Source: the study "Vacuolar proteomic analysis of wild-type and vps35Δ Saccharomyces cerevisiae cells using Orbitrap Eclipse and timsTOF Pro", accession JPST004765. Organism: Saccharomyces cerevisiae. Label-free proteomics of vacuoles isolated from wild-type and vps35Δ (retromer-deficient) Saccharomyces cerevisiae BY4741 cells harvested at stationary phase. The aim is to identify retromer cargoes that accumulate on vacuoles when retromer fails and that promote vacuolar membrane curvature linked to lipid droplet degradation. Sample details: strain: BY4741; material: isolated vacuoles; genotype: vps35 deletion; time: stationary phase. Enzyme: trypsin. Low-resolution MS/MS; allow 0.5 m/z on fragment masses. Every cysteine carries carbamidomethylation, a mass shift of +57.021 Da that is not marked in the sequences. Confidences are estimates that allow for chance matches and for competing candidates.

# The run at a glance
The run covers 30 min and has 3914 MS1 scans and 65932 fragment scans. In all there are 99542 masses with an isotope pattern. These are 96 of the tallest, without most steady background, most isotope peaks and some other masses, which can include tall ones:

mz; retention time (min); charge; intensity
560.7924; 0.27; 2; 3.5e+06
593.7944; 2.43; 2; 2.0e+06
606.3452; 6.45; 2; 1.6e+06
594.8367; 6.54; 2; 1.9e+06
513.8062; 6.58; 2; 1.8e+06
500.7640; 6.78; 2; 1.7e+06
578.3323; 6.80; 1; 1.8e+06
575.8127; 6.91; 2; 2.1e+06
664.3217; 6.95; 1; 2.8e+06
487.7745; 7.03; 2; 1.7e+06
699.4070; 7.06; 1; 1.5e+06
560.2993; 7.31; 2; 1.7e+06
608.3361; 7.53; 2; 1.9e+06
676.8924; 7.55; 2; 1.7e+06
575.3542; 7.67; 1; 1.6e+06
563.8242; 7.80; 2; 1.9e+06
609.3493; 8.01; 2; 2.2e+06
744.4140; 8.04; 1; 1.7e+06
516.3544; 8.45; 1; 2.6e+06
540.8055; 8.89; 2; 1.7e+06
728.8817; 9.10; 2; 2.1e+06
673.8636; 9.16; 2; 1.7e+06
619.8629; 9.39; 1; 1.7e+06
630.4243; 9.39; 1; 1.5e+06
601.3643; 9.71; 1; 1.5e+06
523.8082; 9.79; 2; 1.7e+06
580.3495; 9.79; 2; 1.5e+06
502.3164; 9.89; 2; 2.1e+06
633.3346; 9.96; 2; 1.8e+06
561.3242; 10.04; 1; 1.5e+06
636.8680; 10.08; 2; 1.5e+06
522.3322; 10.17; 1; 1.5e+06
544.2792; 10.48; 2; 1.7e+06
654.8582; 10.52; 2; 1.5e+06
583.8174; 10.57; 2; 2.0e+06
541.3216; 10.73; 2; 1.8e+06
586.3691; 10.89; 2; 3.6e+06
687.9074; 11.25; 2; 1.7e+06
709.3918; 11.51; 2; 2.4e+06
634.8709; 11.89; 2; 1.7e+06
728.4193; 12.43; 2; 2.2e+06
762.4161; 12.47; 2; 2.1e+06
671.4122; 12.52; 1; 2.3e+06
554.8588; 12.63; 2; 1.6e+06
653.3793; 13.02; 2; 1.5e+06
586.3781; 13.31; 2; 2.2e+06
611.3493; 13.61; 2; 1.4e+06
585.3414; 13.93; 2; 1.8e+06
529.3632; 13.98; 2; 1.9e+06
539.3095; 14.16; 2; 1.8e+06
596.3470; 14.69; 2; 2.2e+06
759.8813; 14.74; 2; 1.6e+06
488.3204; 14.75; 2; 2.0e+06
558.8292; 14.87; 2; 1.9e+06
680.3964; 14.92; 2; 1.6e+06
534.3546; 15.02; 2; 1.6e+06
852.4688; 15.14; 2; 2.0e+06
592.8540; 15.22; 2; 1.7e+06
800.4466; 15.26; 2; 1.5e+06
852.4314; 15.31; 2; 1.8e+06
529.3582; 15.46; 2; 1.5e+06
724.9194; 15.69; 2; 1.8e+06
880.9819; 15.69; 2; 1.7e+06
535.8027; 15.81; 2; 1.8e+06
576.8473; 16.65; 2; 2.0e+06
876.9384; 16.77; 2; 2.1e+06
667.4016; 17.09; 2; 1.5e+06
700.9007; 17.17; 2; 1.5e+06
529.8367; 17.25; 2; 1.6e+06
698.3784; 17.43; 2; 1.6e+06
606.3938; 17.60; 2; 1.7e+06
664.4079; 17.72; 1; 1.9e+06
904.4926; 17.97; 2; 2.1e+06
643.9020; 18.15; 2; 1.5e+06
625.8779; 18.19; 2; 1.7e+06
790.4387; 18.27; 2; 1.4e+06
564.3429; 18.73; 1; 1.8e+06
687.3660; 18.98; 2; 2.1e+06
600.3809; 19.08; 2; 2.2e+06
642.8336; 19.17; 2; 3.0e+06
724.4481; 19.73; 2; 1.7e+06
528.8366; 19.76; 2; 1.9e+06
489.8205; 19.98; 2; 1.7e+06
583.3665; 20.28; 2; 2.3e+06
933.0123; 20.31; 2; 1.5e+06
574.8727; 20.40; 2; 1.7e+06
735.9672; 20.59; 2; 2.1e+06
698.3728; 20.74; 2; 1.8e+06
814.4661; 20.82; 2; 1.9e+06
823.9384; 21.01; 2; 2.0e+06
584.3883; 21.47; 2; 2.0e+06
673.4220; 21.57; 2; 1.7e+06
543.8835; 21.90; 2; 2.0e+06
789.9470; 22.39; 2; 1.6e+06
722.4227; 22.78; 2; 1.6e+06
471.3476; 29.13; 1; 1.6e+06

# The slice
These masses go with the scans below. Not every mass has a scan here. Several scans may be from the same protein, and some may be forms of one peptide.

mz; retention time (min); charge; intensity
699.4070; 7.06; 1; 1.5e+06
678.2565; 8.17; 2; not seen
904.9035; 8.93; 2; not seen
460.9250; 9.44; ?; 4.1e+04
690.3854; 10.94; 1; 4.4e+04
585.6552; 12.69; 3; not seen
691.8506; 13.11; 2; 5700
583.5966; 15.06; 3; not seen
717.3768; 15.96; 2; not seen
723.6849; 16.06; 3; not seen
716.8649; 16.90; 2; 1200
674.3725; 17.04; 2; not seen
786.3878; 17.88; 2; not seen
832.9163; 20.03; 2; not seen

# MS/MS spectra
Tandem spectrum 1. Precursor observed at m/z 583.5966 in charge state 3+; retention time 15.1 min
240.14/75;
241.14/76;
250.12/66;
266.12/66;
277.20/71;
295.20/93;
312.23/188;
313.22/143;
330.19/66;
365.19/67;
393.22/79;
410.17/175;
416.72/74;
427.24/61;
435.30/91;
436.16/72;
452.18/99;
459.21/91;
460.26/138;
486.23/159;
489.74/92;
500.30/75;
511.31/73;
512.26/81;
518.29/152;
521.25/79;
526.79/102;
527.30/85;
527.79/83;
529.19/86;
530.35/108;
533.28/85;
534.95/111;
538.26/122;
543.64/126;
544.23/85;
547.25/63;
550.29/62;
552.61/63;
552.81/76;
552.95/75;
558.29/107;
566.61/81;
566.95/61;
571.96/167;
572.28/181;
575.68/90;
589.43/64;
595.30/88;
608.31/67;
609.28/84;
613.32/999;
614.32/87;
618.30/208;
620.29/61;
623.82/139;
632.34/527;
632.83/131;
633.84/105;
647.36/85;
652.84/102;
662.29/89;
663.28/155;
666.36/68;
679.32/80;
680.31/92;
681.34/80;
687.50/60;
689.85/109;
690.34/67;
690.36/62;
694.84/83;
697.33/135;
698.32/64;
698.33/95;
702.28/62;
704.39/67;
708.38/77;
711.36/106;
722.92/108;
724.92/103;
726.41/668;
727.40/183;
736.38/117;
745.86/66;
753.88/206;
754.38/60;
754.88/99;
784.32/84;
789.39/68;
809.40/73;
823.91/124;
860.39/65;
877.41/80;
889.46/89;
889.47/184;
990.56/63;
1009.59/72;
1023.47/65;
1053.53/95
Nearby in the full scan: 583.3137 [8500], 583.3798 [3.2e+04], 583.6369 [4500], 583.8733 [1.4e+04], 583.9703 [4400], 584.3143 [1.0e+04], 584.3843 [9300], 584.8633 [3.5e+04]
Call: NQGADPNYYIWDHR [confident]
Source protein: Saccharolysin (PRD1, P25375)
Annotated peaks:
y4: 613.32
y5: 726.41
y9^2: 632.34
y12^2: 753.88
y2: 312.23
y6: 889.47
y5+i: 727.40
y3-NH3: 410.17
b5: 486.23
b7: 697.33
y10^2: 689.85
y7^2: 526.79
b11-H2O^2: 652.84
y2-NH3: 295.20
b11^2: 662.29
y4-H2O: 595.30
y4+i: 614.32
b9^2: 512.26
b7-H2O: 679.32
y5-H2O: 708.38
b8: 860.39
b9: 1023.47
b7+i: 698.32
y3: 427.24

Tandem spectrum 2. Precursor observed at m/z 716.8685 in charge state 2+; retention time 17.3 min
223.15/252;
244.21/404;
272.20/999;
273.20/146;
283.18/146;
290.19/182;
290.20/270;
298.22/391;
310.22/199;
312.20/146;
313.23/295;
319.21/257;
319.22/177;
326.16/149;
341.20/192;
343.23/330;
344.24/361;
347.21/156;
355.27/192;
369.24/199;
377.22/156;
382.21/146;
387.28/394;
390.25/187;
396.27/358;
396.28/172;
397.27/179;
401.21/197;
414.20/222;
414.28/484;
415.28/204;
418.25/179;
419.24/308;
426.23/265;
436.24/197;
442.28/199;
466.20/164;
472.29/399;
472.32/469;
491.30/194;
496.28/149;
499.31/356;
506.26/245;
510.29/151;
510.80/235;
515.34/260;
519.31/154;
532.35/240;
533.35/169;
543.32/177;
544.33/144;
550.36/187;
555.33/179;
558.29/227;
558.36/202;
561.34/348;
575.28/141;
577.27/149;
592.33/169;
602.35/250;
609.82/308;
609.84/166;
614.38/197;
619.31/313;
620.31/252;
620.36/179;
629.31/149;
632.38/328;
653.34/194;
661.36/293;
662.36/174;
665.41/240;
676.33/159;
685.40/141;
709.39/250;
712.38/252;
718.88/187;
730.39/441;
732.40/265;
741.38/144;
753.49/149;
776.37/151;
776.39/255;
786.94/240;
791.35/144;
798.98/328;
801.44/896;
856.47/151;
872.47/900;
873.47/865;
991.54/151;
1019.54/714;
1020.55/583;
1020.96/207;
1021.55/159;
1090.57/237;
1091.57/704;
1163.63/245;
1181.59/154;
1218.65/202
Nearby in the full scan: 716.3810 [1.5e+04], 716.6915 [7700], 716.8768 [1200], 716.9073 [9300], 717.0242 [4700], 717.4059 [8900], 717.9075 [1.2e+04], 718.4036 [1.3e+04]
Call: SRVAFAALCLNNP [confident]
Source protein: Protein GCN20 (GCN20, P43535)
Annotated peaks:
y8: 872.47
y7: 801.44
y9: 1019.54
y9+i: 1020.55
b4: 414.28
y6: 730.39
b2: 244.21
y3: 344.24
b4-H2O: 396.27
b5: 561.34
b3: 343.23
b6: 632.38
y10: 1090.57
b6-H2O: 614.38
b5-H2O: 543.32
y3-H2O or b3-NH3: 326.16
b7-H2O: 685.40

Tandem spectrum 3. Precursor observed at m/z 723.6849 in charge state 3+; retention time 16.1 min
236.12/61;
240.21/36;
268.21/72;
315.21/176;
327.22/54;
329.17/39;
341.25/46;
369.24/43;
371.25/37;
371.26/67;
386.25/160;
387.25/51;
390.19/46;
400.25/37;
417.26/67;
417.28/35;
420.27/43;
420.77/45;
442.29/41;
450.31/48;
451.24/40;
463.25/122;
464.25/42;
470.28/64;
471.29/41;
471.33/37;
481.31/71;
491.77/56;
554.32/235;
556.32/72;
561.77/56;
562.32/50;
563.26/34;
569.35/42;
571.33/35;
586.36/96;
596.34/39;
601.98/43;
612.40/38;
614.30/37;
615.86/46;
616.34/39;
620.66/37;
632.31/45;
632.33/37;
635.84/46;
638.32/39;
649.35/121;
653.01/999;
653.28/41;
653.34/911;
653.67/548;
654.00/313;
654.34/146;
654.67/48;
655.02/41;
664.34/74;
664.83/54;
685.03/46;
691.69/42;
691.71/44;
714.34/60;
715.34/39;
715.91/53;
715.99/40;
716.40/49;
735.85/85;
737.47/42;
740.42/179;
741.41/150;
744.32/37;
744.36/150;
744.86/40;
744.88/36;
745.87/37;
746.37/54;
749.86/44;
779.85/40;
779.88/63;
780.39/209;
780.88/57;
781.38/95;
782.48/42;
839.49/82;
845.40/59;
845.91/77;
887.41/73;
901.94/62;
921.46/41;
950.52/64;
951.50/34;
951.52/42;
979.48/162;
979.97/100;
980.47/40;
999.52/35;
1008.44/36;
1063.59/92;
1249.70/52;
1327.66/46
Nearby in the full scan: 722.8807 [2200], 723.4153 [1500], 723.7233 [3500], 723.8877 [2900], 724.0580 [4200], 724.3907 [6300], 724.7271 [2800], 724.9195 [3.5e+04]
Call: VIPGLMACGEAACVSVHGANR [confident]
Source protein: Succinate dehydrogenase [ubiquinone] flavoprotein subunit, mitochondrial (SDH1, Q00711) (or a close relative)
Annotated peaks:
y19^3: 653.01
y6: 653.34
y5: 554.32
y7: 740.42
y14^2: 744.36
y8: 839.49
y4: 417.26
y15^2: 779.88
y17^2: 901.94
y16^2: 845.40
y13: 1327.66
y12^2: 635.84
y4-NH3: 400.25
y11^2: 571.33
y9: 999.52

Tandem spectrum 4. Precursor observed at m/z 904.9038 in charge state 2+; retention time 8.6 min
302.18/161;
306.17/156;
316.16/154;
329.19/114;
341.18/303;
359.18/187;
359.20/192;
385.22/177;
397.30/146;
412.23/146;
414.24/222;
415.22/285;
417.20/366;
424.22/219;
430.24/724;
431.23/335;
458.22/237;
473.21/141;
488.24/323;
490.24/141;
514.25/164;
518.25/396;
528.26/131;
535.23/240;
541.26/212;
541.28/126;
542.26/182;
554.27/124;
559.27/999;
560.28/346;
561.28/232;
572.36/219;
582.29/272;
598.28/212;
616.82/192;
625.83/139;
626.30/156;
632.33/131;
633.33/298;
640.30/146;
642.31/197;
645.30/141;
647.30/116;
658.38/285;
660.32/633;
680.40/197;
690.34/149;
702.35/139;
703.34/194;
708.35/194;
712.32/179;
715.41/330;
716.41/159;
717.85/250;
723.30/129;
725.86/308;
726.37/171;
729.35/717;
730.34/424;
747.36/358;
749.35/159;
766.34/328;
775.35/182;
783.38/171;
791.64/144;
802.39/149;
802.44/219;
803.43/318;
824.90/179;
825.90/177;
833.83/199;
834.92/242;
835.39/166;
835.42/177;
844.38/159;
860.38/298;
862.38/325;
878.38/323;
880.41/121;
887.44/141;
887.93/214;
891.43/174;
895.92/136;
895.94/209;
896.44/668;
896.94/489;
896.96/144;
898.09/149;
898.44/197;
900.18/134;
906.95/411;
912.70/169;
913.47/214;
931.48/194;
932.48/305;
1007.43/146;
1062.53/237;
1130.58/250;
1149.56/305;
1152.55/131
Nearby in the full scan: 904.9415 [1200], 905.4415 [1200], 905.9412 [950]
Call: AATDAETSMESGSSSHLK [confident]
Source protein: Divalent cation/proton antiporter GDT1 (GDT1, P38301)
Annotated peaks:
b6: 559.27
b5: 430.24
b8-H2O: 729.35
b7: 660.32
b8-H2O+i: 730.34
b8: 747.36
b6+i: 560.28
y7: 715.41
b9: 878.38
y14^2: 725.86
y11: 1149.56
b4-H2O: 341.18
b9-H2O: 860.38
y6: 658.38
y10: 1062.53
y8: 802.44
y9-H2O: 913.47
b6-H2O: 541.26
prec-H2O^2: 895.94
b7-H2O: 642.31
y9: 931.48
b4: 359.20
y15^2: 783.38
y7+i: 716.41
y13^2: 690.34
y3: 397.30
b5-H2O: 412.23
b10: 1007.43
y12^2: 625.83
a7: 632.33

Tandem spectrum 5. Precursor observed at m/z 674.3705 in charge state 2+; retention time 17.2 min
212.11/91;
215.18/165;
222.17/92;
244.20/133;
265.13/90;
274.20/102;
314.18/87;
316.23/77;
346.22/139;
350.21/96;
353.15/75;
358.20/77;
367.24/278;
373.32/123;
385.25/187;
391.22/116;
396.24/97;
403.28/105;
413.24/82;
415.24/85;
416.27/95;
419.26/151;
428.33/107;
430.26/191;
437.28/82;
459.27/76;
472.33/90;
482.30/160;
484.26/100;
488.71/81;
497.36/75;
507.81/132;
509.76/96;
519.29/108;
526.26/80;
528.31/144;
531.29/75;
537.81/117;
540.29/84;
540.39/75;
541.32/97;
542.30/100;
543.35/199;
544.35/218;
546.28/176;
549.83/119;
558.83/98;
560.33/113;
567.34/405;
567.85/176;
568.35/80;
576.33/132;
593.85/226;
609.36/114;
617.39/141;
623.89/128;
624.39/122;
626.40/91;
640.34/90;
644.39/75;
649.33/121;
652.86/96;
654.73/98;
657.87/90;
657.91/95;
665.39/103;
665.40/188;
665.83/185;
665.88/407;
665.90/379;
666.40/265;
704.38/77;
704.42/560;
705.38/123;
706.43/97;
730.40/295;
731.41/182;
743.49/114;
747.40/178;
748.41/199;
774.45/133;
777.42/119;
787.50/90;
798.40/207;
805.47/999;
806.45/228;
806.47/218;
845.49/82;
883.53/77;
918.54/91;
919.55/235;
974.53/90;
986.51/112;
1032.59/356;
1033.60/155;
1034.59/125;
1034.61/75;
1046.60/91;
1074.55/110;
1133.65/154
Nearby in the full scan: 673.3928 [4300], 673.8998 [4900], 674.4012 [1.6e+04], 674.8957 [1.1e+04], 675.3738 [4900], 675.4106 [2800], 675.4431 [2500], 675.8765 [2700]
Call: TLTNLTSDEILK [confident]
Source protein: Regulatory protein LEU3 (LEU3, P08638)
Annotated peaks:
y7: 805.47
y6: 704.42
y10^2: 567.34
y9: 1032.59
y7+i: 806.45
b5: 543.35
b4: 430.26
prec-H2O^2: 665.40
b2: 215.18
y9+i: 1033.60
y10: 1133.65
y5: 617.39
y11^2: 623.89
y3: 373.32
y6+i: 705.38
y7^2: 403.28
b6-H2O: 626.40
y8: 918.54
y7-H2O: 787.50
b4-NH3: 413.24
b5-NH3: 526.26
b3: 316.23
b6: 644.39

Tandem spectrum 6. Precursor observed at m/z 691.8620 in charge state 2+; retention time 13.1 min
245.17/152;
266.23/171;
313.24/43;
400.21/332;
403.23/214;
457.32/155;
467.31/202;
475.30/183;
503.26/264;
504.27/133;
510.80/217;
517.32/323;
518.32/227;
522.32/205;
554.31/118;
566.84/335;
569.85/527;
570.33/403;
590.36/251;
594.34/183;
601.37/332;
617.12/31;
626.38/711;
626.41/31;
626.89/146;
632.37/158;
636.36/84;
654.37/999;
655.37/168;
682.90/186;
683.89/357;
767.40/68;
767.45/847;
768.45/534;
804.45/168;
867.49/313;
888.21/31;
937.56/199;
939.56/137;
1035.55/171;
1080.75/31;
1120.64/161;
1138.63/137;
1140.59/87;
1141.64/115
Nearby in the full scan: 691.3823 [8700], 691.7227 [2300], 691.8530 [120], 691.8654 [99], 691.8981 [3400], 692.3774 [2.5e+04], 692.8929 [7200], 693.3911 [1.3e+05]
Call: MLSNGILHNEVR [confident]
Source protein: Lipid droplet phospholipase 1 (LPL1, Q08448)
Annotated peaks:
y5: 654.37
y6: 767.45
y11^2: 626.38
y6+i: 768.45
y10^2: 569.85
y4: 517.32
b5: 503.26
y3: 403.23
y8: 937.56
prec-H2O^2: 682.90
a5: 475.30
y5+i: 655.37
y10-H2O: 1120.64
b2: 245.17
y10: 1138.63
y5-H2O: 636.36

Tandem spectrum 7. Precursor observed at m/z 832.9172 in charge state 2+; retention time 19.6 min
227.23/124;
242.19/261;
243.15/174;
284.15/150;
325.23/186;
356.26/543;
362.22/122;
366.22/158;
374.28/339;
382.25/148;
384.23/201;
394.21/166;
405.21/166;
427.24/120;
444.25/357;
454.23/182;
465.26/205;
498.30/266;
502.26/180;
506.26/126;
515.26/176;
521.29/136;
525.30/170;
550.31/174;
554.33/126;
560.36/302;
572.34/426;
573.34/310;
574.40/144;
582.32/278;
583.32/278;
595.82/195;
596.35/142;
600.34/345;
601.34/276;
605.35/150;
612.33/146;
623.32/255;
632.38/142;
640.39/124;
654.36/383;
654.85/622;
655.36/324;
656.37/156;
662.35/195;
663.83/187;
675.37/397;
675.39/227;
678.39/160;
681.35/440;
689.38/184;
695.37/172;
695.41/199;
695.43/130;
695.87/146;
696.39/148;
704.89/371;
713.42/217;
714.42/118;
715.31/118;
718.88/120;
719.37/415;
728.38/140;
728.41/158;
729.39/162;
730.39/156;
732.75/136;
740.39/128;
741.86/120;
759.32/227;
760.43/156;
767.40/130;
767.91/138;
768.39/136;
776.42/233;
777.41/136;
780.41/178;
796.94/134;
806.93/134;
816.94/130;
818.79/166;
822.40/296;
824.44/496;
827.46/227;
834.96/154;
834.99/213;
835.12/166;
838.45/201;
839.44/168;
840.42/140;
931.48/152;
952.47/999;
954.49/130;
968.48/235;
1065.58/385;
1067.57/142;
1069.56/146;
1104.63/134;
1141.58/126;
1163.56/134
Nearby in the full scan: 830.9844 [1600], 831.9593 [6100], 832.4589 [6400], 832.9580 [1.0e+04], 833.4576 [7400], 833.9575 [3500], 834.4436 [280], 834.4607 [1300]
Call: LGSGEGVLNYDWNIK [confident]
Source protein: DNA mismatch repair protein MSH6 (MSH6, Q03834)
Annotated peaks:
y7: 952.47
y3-H2O: 356.26
y5: 675.37
y8: 1065.58
b5: 444.25
b7: 600.34
y3: 374.28
y4: 560.36
b7-H2O: 582.32
y2-H2O: 242.19
y14^2: 776.42
b9: 827.46
b8: 713.42
y6: 838.45
b8-H2O: 695.41
b8+i: 714.42

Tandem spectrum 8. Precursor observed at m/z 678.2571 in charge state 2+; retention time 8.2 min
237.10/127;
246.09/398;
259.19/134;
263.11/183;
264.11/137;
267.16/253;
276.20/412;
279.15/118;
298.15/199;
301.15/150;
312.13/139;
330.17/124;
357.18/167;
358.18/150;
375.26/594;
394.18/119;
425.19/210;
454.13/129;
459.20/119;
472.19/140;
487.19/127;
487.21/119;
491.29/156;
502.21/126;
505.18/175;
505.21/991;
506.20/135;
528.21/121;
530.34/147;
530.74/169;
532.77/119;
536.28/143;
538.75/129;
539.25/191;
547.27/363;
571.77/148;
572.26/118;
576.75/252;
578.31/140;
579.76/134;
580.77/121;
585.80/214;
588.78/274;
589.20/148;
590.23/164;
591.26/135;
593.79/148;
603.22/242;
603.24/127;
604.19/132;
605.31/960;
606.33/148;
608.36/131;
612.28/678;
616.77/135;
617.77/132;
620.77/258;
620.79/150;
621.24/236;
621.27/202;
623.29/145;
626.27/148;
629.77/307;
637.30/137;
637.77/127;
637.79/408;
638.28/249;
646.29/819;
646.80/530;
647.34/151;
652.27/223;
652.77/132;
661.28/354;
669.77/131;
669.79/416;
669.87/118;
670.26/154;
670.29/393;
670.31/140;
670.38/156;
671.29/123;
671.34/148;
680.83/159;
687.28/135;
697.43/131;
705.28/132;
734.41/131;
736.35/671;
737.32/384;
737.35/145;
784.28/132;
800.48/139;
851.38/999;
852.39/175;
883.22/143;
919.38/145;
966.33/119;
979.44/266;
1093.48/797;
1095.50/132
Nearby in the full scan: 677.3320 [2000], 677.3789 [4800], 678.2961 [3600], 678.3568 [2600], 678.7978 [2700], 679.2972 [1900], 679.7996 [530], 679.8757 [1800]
Call: DM(ox)NQDMDDVEK [confident]
Source protein: Divalent cation/proton antiporter GDT1 (GDT1, P38301)
Annotated peaks:
y7: 851.38
b4: 505.21
y5: 605.31
y9: 1093.48
y6: 736.35
y3: 375.26
y2: 276.20
y6+i: 737.32
y9^2: 547.27
y8: 979.44
b5-NH3: 603.22
b2: 263.11
y7+i: 852.39
y5+i: 606.33
b4+i: 506.20
y2-NH3: 259.19
b4-H2O: 487.19

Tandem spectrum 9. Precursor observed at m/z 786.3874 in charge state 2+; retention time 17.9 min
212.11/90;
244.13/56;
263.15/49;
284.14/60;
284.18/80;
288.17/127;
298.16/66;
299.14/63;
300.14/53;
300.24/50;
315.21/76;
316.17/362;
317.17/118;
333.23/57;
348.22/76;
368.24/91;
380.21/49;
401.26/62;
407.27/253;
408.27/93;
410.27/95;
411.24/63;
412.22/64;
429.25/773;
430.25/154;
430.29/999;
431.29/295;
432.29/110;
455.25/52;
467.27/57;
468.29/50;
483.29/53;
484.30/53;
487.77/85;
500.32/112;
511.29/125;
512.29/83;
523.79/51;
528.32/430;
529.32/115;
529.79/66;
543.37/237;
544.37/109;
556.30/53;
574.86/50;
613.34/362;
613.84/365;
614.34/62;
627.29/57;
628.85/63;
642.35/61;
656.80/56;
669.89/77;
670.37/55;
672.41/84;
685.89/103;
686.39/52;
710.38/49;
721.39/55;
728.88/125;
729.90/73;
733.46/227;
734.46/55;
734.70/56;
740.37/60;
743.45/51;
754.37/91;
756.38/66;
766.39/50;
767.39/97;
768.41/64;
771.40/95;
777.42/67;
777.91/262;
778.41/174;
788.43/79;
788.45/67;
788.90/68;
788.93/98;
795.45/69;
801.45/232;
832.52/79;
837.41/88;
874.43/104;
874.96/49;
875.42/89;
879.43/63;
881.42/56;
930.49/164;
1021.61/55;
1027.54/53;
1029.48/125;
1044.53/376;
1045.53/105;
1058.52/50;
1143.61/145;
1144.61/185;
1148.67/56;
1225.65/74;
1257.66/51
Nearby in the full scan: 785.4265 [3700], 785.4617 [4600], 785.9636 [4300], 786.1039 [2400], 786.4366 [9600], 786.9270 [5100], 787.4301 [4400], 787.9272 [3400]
Call: NSNLVNEEELPWK [confident]
Source protein: Lipid droplet phospholipase 1 (LPL1, Q08448)
Annotated peaks:
y3: 430.29
b4: 429.25
b5: 528.32
y8: 1044.53
b3: 316.17
y3+i: 431.29
y4: 543.37
y6: 801.45
y7: 930.49
y9: 1143.61
a3: 288.17
b5-NH3: 511.29
b9: 1029.48
b5+i: 529.32
a5: 500.32
y4+i: 544.37
y8+i: 1045.53
y11^2: 685.89
b7: 771.40
b7-NH3: 754.37
y5: 672.41
y2-H2O: 315.21
prec-H2O^2: 777.42
b3-H2O: 298.16
y10^2: 628.85
b6: 642.35
y2: 333.23
y8-NH3: 1027.54
a7: 743.45

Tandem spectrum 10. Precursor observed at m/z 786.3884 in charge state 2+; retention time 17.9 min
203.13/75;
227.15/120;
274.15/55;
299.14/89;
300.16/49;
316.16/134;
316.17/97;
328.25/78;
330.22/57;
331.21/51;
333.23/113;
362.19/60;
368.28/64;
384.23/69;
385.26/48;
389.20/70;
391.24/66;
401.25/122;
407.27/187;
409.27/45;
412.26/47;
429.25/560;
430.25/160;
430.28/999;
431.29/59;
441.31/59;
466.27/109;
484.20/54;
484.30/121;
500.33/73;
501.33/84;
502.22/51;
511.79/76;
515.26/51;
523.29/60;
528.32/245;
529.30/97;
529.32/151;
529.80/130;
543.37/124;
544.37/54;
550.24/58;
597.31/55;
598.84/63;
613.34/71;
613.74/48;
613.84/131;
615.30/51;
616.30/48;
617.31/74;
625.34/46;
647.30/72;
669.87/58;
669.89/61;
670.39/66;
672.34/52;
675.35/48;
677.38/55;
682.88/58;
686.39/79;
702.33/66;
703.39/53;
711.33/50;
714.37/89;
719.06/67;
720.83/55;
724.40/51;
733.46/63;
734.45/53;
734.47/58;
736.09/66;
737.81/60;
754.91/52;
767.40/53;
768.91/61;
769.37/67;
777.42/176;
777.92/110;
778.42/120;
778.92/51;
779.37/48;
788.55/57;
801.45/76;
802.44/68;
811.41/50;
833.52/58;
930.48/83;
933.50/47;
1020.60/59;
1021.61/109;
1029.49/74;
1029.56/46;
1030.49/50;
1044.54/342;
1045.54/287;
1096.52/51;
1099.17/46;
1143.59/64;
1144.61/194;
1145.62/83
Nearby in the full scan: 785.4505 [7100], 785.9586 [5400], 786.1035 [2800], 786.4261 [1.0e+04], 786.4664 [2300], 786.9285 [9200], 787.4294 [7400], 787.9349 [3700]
The same precursor as scan 9 and at about the same time. Recurring here: that scan's y2, y3, y4, y5, y6, y7, y8 and y9.
Call: NSNLVNEEELPWK [confident]
Source protein: Lipid droplet phospholipase 1 (LPL1, Q08448)
Annotated peaks:
y3: 430.28
b4: 429.25
y8: 1044.54
y8+i: 1045.54
b5: 528.32
prec-H2O^2: 777.42
b3: 316.16
y4: 543.37
a4 or y6^2: 401.25
y2: 333.23
b5+i: 529.30
b3-NH3: 299.14
y7: 930.48
y6: 801.45
b9: 1029.49
a5: 500.33
y9: 1143.59
y3+i: 431.29
y4+i: 544.37
y5: 672.34
b6-NH3: 625.34

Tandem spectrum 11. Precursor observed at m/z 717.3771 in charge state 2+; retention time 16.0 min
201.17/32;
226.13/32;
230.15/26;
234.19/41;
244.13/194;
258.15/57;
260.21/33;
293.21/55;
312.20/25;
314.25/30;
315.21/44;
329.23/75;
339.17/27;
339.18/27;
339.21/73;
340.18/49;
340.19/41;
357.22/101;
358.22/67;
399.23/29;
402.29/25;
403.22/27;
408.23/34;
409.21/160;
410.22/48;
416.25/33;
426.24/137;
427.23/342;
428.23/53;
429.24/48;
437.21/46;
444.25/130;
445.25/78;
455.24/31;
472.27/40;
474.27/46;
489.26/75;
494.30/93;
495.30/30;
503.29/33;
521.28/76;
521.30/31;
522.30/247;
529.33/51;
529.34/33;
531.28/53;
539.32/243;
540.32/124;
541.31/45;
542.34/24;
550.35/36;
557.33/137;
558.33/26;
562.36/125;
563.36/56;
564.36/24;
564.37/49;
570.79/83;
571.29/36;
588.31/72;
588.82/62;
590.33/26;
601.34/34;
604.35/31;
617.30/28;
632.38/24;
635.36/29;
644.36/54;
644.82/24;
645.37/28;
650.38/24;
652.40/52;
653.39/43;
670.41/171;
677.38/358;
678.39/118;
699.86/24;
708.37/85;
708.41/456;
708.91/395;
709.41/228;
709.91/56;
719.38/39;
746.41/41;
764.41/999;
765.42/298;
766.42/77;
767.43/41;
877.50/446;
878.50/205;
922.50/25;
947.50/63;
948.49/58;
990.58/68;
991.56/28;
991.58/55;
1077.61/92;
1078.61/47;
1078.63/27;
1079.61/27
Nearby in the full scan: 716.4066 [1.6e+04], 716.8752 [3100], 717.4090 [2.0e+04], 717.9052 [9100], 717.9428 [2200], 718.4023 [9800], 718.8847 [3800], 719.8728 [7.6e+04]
Call: QDISLISN(deam)GGTLSK [probable]
Source protein: Saccharolysin (PRD1, P25375)
Annotated peaks:
y8: 764.41
prec-H2O^2: 708.41
y9: 877.50
y7: 677.38
b4-NH3: 427.23
y8+i: 765.42
b5-H2O: 539.32
y9+i: 878.50
b2: 244.13
b6: 670.41
b4-H2O: 426.24
b5: 557.33
b4: 444.25
y6: 562.36
y7+i: 678.39
b3: 357.22
y11: 1077.61
y10: 990.58
y6+i: 563.36
b4-NH3+i: 428.23
b6-H2O: 652.40
a5: 529.33
y11+i: 1078.61
y8-H2O: 746.41
y2: 234.19
a4: 416.25
b2-H2O: 226.13
y10+i: 991.56
b5+i: 558.33

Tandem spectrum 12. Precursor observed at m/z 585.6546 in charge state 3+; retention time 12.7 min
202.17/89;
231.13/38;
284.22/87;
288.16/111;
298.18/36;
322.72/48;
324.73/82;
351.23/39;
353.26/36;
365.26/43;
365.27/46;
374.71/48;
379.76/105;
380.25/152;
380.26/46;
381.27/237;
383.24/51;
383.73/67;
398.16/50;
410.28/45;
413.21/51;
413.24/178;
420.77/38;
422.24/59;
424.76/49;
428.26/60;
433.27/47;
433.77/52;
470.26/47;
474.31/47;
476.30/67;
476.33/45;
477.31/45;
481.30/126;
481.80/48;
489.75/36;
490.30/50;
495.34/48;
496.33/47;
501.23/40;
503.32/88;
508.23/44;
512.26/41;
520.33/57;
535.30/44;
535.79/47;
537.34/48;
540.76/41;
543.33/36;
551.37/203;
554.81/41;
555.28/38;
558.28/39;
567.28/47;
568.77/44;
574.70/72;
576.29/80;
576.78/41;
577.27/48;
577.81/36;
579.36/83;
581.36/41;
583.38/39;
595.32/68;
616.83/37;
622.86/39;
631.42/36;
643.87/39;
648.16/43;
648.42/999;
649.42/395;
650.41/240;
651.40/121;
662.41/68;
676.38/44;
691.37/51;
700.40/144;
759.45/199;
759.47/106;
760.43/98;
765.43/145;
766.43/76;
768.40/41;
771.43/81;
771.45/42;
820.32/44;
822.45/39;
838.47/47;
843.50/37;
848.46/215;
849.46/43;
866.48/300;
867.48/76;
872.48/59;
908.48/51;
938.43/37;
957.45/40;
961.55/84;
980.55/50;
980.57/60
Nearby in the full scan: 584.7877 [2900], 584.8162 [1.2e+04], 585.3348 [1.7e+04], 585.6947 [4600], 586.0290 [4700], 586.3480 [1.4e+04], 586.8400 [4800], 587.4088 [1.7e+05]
Call: AVAHTVADTLQPGLPHK [confident]
Source protein: Succinate dehydrogenase [ubiquinone] flavoprotein subunit, mitochondrial (SDH1, Q00711)
Annotated peaks:
y6: 648.42
y6+i: 649.42
b9: 866.48
y3: 381.27
b9-H2O: 848.46
y5: 551.37
y7-NH3: 759.45
b8: 765.43
b10-H2O^2: 481.30
y2: 284.22
b10-H2O: 961.55
b6: 579.36
y6^2: 324.73
b8+i: 766.43
b9+i: 867.48
b9-H2O+i: 849.46

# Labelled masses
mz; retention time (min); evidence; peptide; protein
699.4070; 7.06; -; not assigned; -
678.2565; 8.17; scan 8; DM(ox)NQDMDDVEK; GDT1
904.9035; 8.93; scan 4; AATDAETSMESGSSSHLK; GDT1
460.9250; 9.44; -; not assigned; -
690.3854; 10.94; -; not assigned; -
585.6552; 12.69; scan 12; AVAHTVADTLQPGLPHK; SDH1
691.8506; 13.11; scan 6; MLSNGILHNEVR; LPL1
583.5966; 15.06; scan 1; NQGADPNYYIWDHR; PRD1
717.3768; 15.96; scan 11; QDISLISN(deam)GGTLSK; PRD1
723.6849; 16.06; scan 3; VIPGLMACGEAACVSVHGANR; SDH1 (or a close relative)
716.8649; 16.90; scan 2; SRVAFAALCLNNP; GCN20
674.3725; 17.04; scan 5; TLTNLTSDEILK; LEU3
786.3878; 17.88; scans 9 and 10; NSNLVNEEELPWK; LPL1
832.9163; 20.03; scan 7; LGSGEGVLNYDWNIK; MSH6

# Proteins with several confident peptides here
- Scans 1 and 11: 2 peptides of Saccharolysin (PRD1, P25375). These scans cover residues 347-360 and 613-626 of its 712 residues.
- Scans 3 and 12: 2 peptides of Succinate dehydrogenase [ubiquinone] flavoprotein subunit, mitochondrial (SDH1, Q00711). These scans cover residues 424-444 and 459-475 of its 640 residues. 1 of the peptides could also come from a close relative.
- Scans 4 and 8: 2 peptides of Divalent cation/proton antiporter GDT1 (GDT1, P38301). These scans cover residues 23-40 and 148-158 of its 280 residues.
- Scans 6, 9 and 10: 2 peptides of Lipid droplet phospholipase 1 (LPL1, Q08448). These scans cover residues 304-315 and 350-362 of its 450 residues.